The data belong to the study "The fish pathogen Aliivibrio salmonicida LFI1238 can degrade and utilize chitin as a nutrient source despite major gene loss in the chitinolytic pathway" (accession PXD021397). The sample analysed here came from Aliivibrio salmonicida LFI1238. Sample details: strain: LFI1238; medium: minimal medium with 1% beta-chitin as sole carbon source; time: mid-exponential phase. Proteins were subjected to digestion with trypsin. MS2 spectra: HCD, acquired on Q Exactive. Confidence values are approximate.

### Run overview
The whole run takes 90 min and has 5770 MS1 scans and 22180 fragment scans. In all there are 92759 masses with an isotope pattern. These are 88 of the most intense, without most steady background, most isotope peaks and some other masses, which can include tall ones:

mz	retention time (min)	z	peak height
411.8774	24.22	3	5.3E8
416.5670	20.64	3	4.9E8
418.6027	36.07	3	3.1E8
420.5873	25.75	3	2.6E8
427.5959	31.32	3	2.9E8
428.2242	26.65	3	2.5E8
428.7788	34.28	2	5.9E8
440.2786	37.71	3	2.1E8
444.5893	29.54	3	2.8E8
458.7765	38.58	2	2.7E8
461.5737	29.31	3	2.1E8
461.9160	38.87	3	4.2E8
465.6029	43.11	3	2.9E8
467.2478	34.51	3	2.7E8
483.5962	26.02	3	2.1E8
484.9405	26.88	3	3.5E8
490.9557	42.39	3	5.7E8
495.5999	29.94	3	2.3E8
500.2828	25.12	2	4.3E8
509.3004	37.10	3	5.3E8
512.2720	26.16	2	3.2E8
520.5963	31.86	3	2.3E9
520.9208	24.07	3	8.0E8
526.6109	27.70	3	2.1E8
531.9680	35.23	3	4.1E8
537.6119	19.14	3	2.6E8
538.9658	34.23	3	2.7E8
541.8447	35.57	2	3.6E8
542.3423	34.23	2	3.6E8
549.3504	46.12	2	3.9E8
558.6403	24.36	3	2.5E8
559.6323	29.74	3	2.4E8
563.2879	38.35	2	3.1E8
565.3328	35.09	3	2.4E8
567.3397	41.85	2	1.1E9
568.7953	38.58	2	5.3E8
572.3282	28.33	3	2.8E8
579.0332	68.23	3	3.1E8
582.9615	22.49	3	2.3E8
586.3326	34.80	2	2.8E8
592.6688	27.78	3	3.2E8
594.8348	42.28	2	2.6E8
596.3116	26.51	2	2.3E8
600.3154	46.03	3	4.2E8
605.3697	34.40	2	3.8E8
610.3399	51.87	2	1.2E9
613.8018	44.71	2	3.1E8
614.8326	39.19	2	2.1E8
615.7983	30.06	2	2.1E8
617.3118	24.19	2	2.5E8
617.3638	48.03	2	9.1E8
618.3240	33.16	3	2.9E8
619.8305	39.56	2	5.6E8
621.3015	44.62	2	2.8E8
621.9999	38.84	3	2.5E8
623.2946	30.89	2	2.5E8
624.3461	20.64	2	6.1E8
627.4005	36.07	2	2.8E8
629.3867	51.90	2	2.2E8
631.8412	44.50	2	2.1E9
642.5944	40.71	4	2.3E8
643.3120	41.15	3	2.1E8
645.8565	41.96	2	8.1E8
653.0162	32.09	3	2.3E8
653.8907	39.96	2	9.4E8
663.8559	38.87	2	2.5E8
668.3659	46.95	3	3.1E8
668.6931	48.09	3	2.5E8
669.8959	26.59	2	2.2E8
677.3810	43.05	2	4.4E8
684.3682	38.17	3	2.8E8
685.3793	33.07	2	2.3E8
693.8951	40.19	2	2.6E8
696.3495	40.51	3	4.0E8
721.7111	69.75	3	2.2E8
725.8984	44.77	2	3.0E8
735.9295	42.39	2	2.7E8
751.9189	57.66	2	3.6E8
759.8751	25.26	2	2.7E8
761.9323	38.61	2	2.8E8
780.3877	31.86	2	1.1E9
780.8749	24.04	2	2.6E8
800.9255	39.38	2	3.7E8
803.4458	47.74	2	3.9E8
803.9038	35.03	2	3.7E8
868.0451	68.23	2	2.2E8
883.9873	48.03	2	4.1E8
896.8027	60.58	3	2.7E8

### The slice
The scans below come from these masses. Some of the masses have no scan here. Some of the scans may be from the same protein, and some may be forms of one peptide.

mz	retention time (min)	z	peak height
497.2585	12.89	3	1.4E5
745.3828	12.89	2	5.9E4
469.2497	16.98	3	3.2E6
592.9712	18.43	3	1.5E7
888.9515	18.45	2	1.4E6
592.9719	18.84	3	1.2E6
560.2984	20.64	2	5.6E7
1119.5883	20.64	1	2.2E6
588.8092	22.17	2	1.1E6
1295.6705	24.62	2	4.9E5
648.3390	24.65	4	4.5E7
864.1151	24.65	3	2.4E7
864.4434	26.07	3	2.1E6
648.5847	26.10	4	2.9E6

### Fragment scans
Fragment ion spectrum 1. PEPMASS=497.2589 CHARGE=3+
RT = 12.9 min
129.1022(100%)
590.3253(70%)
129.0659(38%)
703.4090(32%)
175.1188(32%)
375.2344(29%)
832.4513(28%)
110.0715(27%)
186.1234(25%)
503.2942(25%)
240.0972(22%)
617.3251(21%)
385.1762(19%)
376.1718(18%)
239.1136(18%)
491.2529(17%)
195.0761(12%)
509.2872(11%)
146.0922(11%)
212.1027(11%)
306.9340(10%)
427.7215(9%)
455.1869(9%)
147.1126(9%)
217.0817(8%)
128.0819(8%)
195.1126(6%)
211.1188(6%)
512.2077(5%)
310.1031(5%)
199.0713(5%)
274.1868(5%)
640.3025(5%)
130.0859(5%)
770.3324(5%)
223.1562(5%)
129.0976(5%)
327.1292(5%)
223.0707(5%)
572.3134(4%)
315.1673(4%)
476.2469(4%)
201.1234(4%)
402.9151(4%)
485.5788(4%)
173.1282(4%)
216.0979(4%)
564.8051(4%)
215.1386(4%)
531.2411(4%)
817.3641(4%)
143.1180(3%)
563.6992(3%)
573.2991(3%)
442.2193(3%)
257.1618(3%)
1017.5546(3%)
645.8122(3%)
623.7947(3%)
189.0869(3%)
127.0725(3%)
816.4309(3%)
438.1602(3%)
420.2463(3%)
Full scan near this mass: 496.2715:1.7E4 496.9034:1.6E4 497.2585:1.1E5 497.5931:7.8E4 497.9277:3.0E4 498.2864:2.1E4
Call: QQSEGKEISQTVR - 99%
Source protein: Cell wall lytic enzyme (VSAL_I1622, B6EMC4)
Fragment annotation:
590.33	y5
703.41	y6
175.12	y1
375.23	y3
832.45	y7
186.12	int GK
503.29	y4
240.10	b2-17
617.33	y11(2+)
385.18	b7-18(2+)
239.11	b2-18
491.25	parent-18(3+)
509.29	y9(2+)
455.19	b4-18
217.08	int SE
512.21	b5-18
199.07	int SE-18
274.19	y2
640.30	b6-18
770.33	b7-17
327.13	b3-17
572.31	y5-18
315.17	int EGK
201.12	int IS
173.13	int IS-28
216.10	int QS
564.81	y10-18(2+)
573.30	y5-17
257.16	y2-17
189.09	int SE-28

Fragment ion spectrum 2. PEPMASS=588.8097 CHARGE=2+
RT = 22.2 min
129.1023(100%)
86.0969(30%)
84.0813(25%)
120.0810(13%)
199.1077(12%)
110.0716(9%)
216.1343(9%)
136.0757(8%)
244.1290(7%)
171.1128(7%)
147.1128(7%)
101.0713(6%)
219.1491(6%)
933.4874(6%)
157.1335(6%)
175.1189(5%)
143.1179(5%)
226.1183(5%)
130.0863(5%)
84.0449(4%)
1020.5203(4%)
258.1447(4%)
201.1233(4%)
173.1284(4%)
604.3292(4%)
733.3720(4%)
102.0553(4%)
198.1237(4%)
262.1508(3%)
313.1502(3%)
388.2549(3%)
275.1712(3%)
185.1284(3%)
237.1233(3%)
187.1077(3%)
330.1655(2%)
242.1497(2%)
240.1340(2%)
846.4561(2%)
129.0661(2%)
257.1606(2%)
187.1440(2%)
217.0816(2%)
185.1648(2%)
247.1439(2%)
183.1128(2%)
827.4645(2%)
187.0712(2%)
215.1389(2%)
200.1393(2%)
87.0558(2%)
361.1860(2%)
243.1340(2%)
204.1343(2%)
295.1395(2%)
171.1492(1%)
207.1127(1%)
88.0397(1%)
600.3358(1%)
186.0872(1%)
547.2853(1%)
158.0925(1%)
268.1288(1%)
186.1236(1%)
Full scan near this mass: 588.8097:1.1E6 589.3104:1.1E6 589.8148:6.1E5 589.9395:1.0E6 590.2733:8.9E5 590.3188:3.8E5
Call: [+57.0215]-VSSLESELQK - 90%
Source protein: Cell wall lytic enzyme (VSAL_I1622, B6EMC4)
Fragment annotation:
129.10	a1
86.10	imm(L/I)
84.08	imm(K-17)
216.13	a2
244.13	b2
147.11	y1
101.07	imm(Q)
933.49	y8
226.12	b2-18
130.09	y1-17
84.04	imm(E-18)
1020.52	y9
258.14	y2-17
201.12	int SL
173.13	int SL-28
604.33	y5
733.37	y6
102.06	imm(E)
313.15	b3-18
388.25	y3
275.17	y2
330.17	int SLE
242.15	int LQ
846.46	y7
257.16	y2-18
217.08	int ES
183.11	int SL-18
215.14	int LE-28
243.13	int LE

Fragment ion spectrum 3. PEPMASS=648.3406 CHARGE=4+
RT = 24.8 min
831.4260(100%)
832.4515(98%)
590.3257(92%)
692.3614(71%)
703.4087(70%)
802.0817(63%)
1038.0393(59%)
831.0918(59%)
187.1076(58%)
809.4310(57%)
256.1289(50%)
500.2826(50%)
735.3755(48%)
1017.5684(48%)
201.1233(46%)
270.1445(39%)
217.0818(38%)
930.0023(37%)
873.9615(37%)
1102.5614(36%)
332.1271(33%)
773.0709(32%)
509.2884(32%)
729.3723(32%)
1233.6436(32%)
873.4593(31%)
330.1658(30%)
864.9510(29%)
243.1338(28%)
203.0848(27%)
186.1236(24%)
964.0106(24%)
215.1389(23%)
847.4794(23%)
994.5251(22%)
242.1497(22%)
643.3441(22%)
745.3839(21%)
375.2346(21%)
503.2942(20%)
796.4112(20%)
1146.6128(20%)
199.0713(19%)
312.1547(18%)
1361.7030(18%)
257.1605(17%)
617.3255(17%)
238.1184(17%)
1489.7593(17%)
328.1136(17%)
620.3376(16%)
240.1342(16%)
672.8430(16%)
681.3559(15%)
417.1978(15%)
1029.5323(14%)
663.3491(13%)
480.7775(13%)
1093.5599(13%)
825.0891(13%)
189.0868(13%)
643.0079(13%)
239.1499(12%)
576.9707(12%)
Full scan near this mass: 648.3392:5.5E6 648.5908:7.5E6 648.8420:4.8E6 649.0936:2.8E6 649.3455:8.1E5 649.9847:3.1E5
Against scan 1, this peptide measures about 1100.58 Da heavier. Shared peaks include scan 1's y3, y4, y5, y6, y7, y9(2+) and y11(2+).
Call: VSSLESELQKQQSEGKEISQTVR - 99%
Source protein: Cell wall lytic enzyme (VSAL_I1622, B6EMC4)
Fragment annotation:
831.43	y22(3+)+i
832.45	y7
590.33	y5
692.36	y18(3+)
703.41	y6
802.08	y21(3+)
1038.04	y18(2+)
831.09	y22(3+)
187.11	b2
809.43	y14(2+)
256.13	b3-18
500.28	y9-18(2+)
735.38	y19(3+)
1017.57	y9
201.12	int SL
217.08	int ES
930.00	y16(2+)
873.96	y15(2+)+i
1102.56	y19(2+)
509.29	y9(2+)
1233.64	y11
873.46	y15(2+)
330.17	int SLE
864.95	y15-17(2+)
243.13	int LE
186.12	int GK
215.14	int LE-28
994.53	y17(2+)
242.15	int LQ
745.38	y13(2+)
375.23	y3
503.29	y4
1146.61	y10
199.07	int ES-18
312.15	int SLE-18
1361.70	y12
257.16	y2-17
617.33	y11(2+)
1489.76	y13
620.34	y16(3+)
672.84	y12-17(2+)
681.36	y12(2+)
417.20	int SSLE
1029.53	y18-17(2+)
663.35	y17(3+)
480.78	y8(2+)
1093.56	y19-18(2+)
189.09	int ES-28

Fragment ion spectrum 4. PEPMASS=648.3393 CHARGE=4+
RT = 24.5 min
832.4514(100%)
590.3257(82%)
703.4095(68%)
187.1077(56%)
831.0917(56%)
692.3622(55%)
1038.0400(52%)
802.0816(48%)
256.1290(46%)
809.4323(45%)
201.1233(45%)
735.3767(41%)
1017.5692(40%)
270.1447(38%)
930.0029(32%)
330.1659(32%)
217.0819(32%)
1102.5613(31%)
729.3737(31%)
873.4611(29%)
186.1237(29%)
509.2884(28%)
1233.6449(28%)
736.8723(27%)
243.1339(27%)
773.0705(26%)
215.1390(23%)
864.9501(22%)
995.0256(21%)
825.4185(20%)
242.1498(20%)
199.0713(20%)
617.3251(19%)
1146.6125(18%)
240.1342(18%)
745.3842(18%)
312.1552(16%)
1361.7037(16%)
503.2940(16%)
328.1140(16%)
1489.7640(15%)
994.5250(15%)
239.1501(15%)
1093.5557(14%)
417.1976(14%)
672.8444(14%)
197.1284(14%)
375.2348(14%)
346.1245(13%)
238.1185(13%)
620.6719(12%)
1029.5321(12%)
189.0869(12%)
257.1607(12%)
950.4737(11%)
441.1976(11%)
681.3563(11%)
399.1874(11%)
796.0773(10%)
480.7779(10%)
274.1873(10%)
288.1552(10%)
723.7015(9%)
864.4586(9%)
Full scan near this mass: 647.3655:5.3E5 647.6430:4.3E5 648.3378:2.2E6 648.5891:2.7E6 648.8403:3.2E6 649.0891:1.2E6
Same precursor as scan 3 and at about the same time. The peaks in common include that scan's y16(2+), y17(2+), y18(2+), y18(3+), y19(2+), y19(3+), y21(3+) and y22(3+).
Call: VSSLESELQKQQSEGKEISQTVR - 99%
Source protein: Cell wall lytic enzyme (VSAL_I1622, B6EMC4)
Fragment annotation:
832.45	y7
590.33	y5
703.41	y6
187.11	b2
831.09	y22(3+)
692.36	y18(3+)
1038.04	y18(2+)
802.08	y21(3+)
256.13	b3-18
809.43	y14(2+)
201.12	int SL
735.38	y19(3+)
1017.57	y9
270.14	int SSL-18
930.00	y16(2+)
330.17	int SLE
217.08	int ES
1102.56	y19(2+)
873.46	y15(2+)
186.12	int GK
509.29	y9(2+)
1233.64	y11
736.87	y13-17(2+)
243.13	int LE
215.14	int LE-28
864.95	y15-17(2+)
995.03	y17(2+)+i
242.15	int LQ
199.07	int ES-18
617.33	y11(2+)
1146.61	y10
745.38	y13(2+)
312.16	int SLE-18
1361.70	y12
503.29	y4
328.11	int ESE-18
1489.76	y13
994.53	y17(2+)
1093.56	y19-18(2+)
417.20	int SSLE
672.84	y12-17(2+)
375.23	y3
346.12	int ESE
1029.53	y18-17(2+)
189.09	int ES-28
257.16	y2-17
681.36	y12(2+)
480.78	y8(2+)
274.19	y2
288.16	int SSL
864.46	y15-18(2+)

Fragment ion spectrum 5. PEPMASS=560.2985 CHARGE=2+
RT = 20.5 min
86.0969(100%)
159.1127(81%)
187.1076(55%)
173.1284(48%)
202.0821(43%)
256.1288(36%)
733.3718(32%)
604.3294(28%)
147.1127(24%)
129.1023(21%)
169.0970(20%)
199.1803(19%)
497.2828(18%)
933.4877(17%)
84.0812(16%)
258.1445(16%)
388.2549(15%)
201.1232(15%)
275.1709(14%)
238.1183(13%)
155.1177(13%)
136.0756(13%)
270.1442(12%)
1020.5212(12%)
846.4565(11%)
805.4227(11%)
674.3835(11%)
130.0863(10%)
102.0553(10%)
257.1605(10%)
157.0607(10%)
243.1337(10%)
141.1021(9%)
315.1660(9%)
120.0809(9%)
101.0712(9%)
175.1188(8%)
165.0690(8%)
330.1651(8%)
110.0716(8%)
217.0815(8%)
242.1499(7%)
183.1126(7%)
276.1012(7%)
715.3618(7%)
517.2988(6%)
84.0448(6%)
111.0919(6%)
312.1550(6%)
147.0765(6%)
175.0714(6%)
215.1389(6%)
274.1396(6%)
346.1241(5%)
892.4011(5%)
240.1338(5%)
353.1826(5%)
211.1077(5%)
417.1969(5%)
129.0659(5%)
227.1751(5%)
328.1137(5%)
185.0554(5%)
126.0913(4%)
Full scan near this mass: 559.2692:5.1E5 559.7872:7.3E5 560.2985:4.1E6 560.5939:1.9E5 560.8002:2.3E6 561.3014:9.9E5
Against scan 2, this peptide measures about 57.02 Da lighter. Recurring here: that scan's y1, y2, y3, y5, y6, y7, y8 and y9. Shifted by that mass: scan 2's b2 to 187.11.
Call: VSSLESELQK - 99%
Source protein: Cell wall lytic enzyme (VSAL_I1622, B6EMC4)
Fragment annotation:
86.10	imm(L/I)
159.11	a2
187.11	b2
173.13	int SL-28
256.13	b3-18
733.37	y6
604.33	y5
147.11	y1
129.10	y1-18
169.10	b2-18
933.49	y8
84.08	imm(K-17)
258.14	y2-17
388.25	y3
201.12	int SL
275.17	y2
1020.52	y9
846.46	y7
130.09	y1-17
102.06	imm(E)
257.16	y2-18
157.06	int SS-18
243.13	int LE
101.07	imm(Q)
330.17	int SLE
217.08	int ES
242.15	int LQ
183.11	int SL-18
715.36	y6-18
517.30	y4
84.04	imm(E-18)
312.16	int SLE-18
147.08	int SS-28
175.07	int SS
215.14	int LE-28
274.14	b3
346.12	int ESE
417.20	int SSLE
328.11	int ESE-18

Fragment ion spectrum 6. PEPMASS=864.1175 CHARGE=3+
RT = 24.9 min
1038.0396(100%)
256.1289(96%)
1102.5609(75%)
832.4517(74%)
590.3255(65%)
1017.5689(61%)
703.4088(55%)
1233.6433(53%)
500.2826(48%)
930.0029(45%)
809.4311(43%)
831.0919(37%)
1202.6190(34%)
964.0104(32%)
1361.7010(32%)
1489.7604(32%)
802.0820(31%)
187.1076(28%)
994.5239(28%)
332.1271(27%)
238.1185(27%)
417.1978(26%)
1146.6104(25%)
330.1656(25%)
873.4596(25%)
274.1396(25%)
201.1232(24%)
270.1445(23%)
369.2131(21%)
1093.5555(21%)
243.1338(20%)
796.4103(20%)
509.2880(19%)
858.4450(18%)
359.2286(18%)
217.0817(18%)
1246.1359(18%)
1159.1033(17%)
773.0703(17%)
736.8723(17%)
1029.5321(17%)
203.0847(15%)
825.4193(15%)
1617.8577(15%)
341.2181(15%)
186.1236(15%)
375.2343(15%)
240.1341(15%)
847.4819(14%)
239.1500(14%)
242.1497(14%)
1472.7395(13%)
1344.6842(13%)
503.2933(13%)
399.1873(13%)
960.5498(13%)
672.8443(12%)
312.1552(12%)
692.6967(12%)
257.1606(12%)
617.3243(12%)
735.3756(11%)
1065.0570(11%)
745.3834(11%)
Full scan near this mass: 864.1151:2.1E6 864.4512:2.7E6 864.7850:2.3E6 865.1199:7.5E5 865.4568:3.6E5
Same neutral mass as scan 4, in a different charge state and at about the same time. Shared peaks include scan 4's y14(2+), y15(2+), y16(2+), y17(2+), y18(2+), y19(2+), y21(3+) and y22(3+).
Call: VSSLESELQKQQSEGKEISQTVR - 99%
Source protein: Cell wall lytic enzyme (VSAL_I1622, B6EMC4)
Fragment annotation:
1038.04	y18(2+)
256.13	b3-18
1102.56	y19(2+)
832.45	y7
590.33	y5
1017.57	y9
703.41	y6
1233.64	y11
500.28	y9-18(2+)
930.00	y16(2+)
809.43	y14(2+)
831.09	y22(3+)
1202.62	y21(2+)
1361.70	y12
1489.76	y13
802.08	y21(3+)
187.11	b2
994.52	y17(2+)
417.20	int SSLE
1146.61	y10
330.17	int SLE
873.46	y15(2+)
274.14	b3
201.12	int SL
369.21	b4-18
1093.56	y19-18(2+)
243.13	int LE
509.29	y9(2+)
858.45	parent-17(3+)
217.08	int ES
1246.14	y22(2+)
1159.10	y20(2+)
773.07	y20(3+)
736.87	y13-17(2+)
1029.53	y18-17(2+)
1617.86	y14
186.12	int GK
375.23	y3
242.15	int LQ
1472.74	y13-17
1344.68	y12-17
503.29	y4
960.55	y8
672.84	y12-17(2+)
312.16	int SLE-18
257.16	y2-17
617.32	y11(2+)
745.38	y13(2+)

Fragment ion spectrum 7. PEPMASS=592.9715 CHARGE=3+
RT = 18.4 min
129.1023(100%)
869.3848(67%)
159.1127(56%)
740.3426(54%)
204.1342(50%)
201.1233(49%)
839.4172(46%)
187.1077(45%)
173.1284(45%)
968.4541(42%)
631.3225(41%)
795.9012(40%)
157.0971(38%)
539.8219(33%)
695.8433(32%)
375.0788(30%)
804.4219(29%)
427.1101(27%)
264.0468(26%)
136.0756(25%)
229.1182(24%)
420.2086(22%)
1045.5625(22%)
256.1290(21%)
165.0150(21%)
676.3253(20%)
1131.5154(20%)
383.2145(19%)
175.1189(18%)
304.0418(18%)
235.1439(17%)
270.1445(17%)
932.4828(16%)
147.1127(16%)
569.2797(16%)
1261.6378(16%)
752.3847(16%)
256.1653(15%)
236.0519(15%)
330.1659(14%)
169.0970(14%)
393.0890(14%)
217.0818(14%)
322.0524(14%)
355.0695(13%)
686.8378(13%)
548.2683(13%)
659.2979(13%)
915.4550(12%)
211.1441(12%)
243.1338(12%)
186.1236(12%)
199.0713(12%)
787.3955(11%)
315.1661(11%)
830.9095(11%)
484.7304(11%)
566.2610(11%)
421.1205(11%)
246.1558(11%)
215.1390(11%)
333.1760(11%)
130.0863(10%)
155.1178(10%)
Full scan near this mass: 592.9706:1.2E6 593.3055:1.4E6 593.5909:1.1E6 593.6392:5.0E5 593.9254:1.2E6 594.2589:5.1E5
Against scan 5, the neutral mass is about 657.31 Da heavier. Recurring here: scan 5's b2 and y1. Moved by the same mass: scan 5's y2 to 932.48 (y8 here), y3 to 1045.56 (y9 here), y5 to 1261.64 (y11 here).
Call: VSSLESELQKQQSEGK - 99%
Source protein: Cell wall lytic enzyme (VSAL_I1622, B6EMC4)
Fragment annotation:
129.10	y1-18
159.11	a2
204.13	y2
839.42	y15(2+)
187.11	b2
631.32	y11(2+)
795.90	y14(2+)
695.84	y12(2+)
804.42	y7
420.21	y4
1045.56	y9
256.13	b3-18
676.33	y6
932.48	y8
147.11	y1
1261.64	y11
752.38	y13(2+)
330.17	int SLE
169.10	b2-18
686.84	y12-18(2+)
548.27	y5
659.30	y6-17
915.46	y8-17
186.12	y2-18
787.40	b14(2+)
315.17	y3-18
830.91	y15-17(2+)
333.18	y3
130.09	y1-17

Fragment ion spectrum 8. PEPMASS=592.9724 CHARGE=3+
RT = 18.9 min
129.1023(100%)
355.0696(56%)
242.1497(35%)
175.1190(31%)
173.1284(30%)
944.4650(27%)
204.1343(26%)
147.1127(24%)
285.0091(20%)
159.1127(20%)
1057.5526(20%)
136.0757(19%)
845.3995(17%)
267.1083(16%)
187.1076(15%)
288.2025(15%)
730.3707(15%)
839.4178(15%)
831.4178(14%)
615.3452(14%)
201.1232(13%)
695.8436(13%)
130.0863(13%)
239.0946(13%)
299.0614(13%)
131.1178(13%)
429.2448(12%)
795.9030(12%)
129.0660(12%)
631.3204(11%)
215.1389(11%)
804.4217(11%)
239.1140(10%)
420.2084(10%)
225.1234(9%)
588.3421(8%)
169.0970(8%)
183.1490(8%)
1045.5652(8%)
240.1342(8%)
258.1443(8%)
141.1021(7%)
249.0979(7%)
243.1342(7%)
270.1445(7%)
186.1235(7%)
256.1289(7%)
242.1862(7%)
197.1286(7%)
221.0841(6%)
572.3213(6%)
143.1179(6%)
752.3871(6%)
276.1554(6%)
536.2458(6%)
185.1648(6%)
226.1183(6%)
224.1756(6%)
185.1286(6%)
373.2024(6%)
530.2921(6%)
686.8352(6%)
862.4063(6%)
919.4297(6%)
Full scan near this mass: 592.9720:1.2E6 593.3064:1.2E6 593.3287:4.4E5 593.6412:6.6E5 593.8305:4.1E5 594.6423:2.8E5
The same precursor as scan 7. Recurring here: scan 7's y4, y7, y9, y11(2+), y12(2+), y13(2+), y14(2+) and y15(2+).
Call: VSSLESELQKQQSEGK - 99%
Source protein: Cell wall lytic enzyme (VSAL_I1622, B6EMC4)
Fragment annotation:
129.10	y1-18
204.13	y2
147.11	y1
159.11	a2
187.11	b2
839.42	y15(2+)
695.84	y12(2+)
130.09	y1-17
795.90	y14(2+)
631.32	y11(2+)
804.42	y7
420.21	y4
169.10	b2-18
1045.57	y9
186.12	y2-18
256.13	b3-18
752.39	y13(2+)
686.84	y12-18(2+)
Looks chimeric with: KLVDDTPELR, 2+, precursor 593.33. Ions: y1 175.12, b2 242.19, y2 288.20, y5 615.35, y6 730.37, y7 845.40, y8 944.47, y9 1057.55

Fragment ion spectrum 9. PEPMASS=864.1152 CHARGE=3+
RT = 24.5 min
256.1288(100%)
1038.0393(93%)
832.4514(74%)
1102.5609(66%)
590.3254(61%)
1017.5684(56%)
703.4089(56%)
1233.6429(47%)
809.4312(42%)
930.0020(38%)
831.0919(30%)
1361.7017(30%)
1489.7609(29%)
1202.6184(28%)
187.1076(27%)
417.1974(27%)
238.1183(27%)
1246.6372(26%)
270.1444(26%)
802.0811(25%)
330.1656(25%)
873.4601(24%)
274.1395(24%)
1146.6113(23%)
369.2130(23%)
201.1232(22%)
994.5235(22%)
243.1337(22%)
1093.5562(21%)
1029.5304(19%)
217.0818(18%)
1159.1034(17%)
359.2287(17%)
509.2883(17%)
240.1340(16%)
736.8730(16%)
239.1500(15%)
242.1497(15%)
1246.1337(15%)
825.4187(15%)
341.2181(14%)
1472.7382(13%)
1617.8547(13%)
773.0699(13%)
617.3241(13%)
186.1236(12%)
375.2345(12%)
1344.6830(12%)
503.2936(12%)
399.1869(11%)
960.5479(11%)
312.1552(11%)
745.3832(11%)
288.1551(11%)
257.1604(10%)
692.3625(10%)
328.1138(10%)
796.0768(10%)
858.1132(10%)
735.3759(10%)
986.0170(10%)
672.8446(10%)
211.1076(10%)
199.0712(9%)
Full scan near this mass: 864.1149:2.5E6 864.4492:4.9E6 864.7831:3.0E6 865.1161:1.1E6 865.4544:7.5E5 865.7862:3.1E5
The same neutral mass as scan 4, in a different charge state and at about the same time. Shared peaks include scan 4's y14(2+), y15(2+), y16(2+), y17(2+), y18(2+), y19(2+), y21(3+) and y22(3+).
Call: VSSLESELQKQQSEGKEISQTVR - 99%
Source protein: Cell wall lytic enzyme (VSAL_I1622, B6EMC4)
Fragment annotation:
256.13	b3-18
1038.04	y18(2+)
832.45	y7
1102.56	y19(2+)
590.33	y5
1017.57	y9
703.41	y6
1233.64	y11
809.43	y14(2+)
930.00	y16(2+)
831.09	y22(3+)
1361.70	y12
1489.76	y13
1202.62	y21(2+)
187.11	b2
417.20	int SSLE
1246.64	y22(2+)+i
270.14	int SSL-18
802.08	y21(3+)
330.17	int SLE
873.46	y15(2+)
274.14	b3
1146.61	y10
369.21	b4-18
201.12	int SL
994.52	y17(2+)
243.13	int LE
1093.56	y19-18(2+)
1029.53	y18-17(2+)
217.08	int ES
1159.10	y20(2+)
509.29	y9(2+)
736.87	y13-17(2+)
242.15	int LQ
1246.13	y22(2+)
1472.74	y13-17
1617.85	y14
773.07	y20(3+)
617.32	y11(2+)
186.12	int GK
375.23	y3
1344.68	y12-17
503.29	y4
960.55	y8
312.16	int SLE-18
745.38	y13(2+)
288.16	int SSL
257.16	y2-17
858.11	parent-18(3+)
986.02	y17-17(2+)
672.84	y12-17(2+)
199.07	int ES-18

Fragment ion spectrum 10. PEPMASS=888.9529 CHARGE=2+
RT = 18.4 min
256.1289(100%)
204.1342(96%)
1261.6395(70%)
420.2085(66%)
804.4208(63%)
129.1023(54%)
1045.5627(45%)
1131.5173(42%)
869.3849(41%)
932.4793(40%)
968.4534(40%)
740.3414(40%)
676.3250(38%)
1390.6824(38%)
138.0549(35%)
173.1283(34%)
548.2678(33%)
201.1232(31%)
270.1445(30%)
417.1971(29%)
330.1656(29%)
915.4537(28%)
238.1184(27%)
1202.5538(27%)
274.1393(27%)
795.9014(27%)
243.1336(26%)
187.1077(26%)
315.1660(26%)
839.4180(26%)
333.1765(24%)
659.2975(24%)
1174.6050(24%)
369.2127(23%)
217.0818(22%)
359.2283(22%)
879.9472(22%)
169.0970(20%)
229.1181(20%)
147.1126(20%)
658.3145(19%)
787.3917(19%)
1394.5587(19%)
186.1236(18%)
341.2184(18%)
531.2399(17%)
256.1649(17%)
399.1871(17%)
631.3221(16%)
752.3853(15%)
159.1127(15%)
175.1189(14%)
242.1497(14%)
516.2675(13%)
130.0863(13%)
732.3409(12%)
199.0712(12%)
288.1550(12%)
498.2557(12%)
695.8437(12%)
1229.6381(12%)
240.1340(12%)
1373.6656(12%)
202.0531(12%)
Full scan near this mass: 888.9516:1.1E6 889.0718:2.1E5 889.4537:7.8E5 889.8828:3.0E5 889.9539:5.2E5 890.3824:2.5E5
The same neutral mass as scan 7, at another charge and at about the same time. Shared peaks include scan 7's y8, y9, y11, y11(2+), y12(2+), y13(2+), y14(2+) and y15(2+).
Call: VSSLESELQKQQSEGK - 99%
Source protein: Cell wall lytic enzyme (VSAL_I1622, B6EMC4)
Fragment annotation:
256.13	b3-18
204.13	y2
1261.64	y11
420.21	y4
804.42	y7
129.10	y1-18
1045.56	y9
932.48	y8
676.33	y6
1390.68	y12
173.13	int SL-28
548.27	y5
201.12	int SL
270.14	int SSL-18
417.20	int SSLE
330.17	int SLE
915.45	y8-17
274.14	b3
795.90	y14(2+)
243.13	int LE
187.11	b2
315.17	y3-18
839.42	y15(2+)
333.18	y3
659.30	y6-17
1174.61	y10
369.21	b4-18
217.08	int ES
879.95	parent-18(2+)
169.10	b2-18
147.11	y1
658.31	y6-18
787.39	b14(2+)
186.12	y2-18
531.24	y5-17
631.32	y11(2+)
752.39	y13(2+)
159.11	a2
242.15	int LQ
516.27	b5
130.09	y1-17
732.34	b7
199.07	int ES-18
288.16	int SSL
498.26	b5-18
695.84	y12(2+)
1229.64	b11
1373.67	y12-17

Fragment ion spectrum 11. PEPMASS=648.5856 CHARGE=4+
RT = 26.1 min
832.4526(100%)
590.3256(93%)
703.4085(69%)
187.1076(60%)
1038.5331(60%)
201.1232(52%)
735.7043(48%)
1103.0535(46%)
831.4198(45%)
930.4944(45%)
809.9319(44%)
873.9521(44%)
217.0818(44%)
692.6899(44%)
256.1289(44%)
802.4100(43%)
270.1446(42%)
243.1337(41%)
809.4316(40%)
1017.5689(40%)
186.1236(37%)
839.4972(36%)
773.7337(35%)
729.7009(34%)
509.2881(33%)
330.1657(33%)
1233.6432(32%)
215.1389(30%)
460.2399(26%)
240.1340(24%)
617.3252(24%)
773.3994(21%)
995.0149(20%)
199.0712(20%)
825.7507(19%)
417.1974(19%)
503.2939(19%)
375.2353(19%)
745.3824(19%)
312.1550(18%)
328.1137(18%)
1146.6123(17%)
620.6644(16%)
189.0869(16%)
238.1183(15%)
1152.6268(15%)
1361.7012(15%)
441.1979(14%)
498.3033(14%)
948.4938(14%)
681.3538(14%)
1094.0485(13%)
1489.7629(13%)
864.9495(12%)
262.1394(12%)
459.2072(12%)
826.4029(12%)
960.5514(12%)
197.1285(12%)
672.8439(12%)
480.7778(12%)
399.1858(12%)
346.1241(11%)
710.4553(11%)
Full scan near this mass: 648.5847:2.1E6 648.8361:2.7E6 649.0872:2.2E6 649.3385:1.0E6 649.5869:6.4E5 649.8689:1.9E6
Relative to scan 3, the neutral mass is about 0.98 Da heavier. Recurring here: that scan's y10, y11, y11(2+), y12, y12(2+), y13, y13(2+) and y14(2+). Moved by the same mass, divided by the ion's charge: scan 3's y15(2+) to 873.95, y16(2+) to 930.49, y16(3+) to 620.66, y17(2+) to 995.01, y18(2+) to 1038.53.
Call: VSSLESELQ[+0.9840]KQQSEGKEISQTVR - 95%
Source protein: Cell wall lytic enzyme (VSAL_I1622, B6EMC4)
Fragment annotation:
832.45	y7
590.33	y5
703.41	y6
187.11	b2
1038.53	y18(2+)
201.12	int SL
735.70	y19(3+)
1103.05	y19(2+)
831.42	y22(3+)
930.49	y16(2+)
809.93	y14(2+)+i
873.95	y15(2+)
217.08	int ES
692.69	y18(3+)
256.13	b3-18
802.41	y21(3+)
243.13	int LE
809.43	y14(2+)
1017.57	y9
186.12	int GK
773.73	y20(3+)+i
509.29	y9(2+)
330.17	int SLE
1233.64	y11
215.14	int LE-28
617.33	y11(2+)
773.40	y20(3+)
995.01	y17(2+)
199.07	int ES-18
417.20	int SSLE
503.29	y4
375.24	y3
745.38	y13(2+)
312.16	int SLE-18
328.11	int ESE-18
1146.61	y10
620.66	y16(3+)
189.09	int ES-28
1361.70	y12
681.35	y12(2+)
1094.05	y19-18(2+)
1489.76	y13
864.95	y15-18(2+)
459.21	int LESE
960.55	y8
672.84	y12-17(2+)
480.78	y8(2+)
346.12	int ESE

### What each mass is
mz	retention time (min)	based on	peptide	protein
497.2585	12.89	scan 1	QQSEGKEISQTVR	Cell wall lytic enzyme (B6EMC4)
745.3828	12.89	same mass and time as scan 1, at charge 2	QQSEGKEISQTVR	Cell wall lytic enzyme (B6EMC4)
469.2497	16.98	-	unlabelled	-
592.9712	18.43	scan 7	VSSLESELQKQQSEGK	Cell wall lytic enzyme (B6EMC4)
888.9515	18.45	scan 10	VSSLESELQKQQSEGK	Cell wall lytic enzyme (B6EMC4)
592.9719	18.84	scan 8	VSSLESELQKQQSEGK	Cell wall lytic enzyme (B6EMC4)
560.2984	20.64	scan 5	VSSLESELQK	Cell wall lytic enzyme (B6EMC4)
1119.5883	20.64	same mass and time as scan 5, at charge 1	VSSLESELQK	Cell wall lytic enzyme (B6EMC4)
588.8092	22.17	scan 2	[+57.0215]-VSSLESELQK	Cell wall lytic enzyme (B6EMC4)
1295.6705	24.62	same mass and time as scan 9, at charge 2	VSSLESELQKQQSEGKEISQTVR	Cell wall lytic enzyme (B6EMC4)
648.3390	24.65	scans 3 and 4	VSSLESELQKQQSEGKEISQTVR	Cell wall lytic enzyme (B6EMC4)
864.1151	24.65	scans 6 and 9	VSSLESELQKQQSEGKEISQTVR	Cell wall lytic enzyme (B6EMC4)
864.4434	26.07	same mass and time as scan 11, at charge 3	VSSLESELQ[+0.9840]KQQSEGKEISQTVR	Cell wall lytic enzyme (B6EMC4)
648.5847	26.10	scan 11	VSSLESELQ[+0.9840]KQQSEGKEISQTVR	Cell wall lytic enzyme (B6EMC4)

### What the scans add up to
- Scans 1, 2, 3, 4, 5, 6, 7, 8, 9, 10 and 11: 4 peptides of Cell wall lytic enzyme (VSAL_I1622, B6EMC4). These scans cover residues 46-68 of its 136 residues.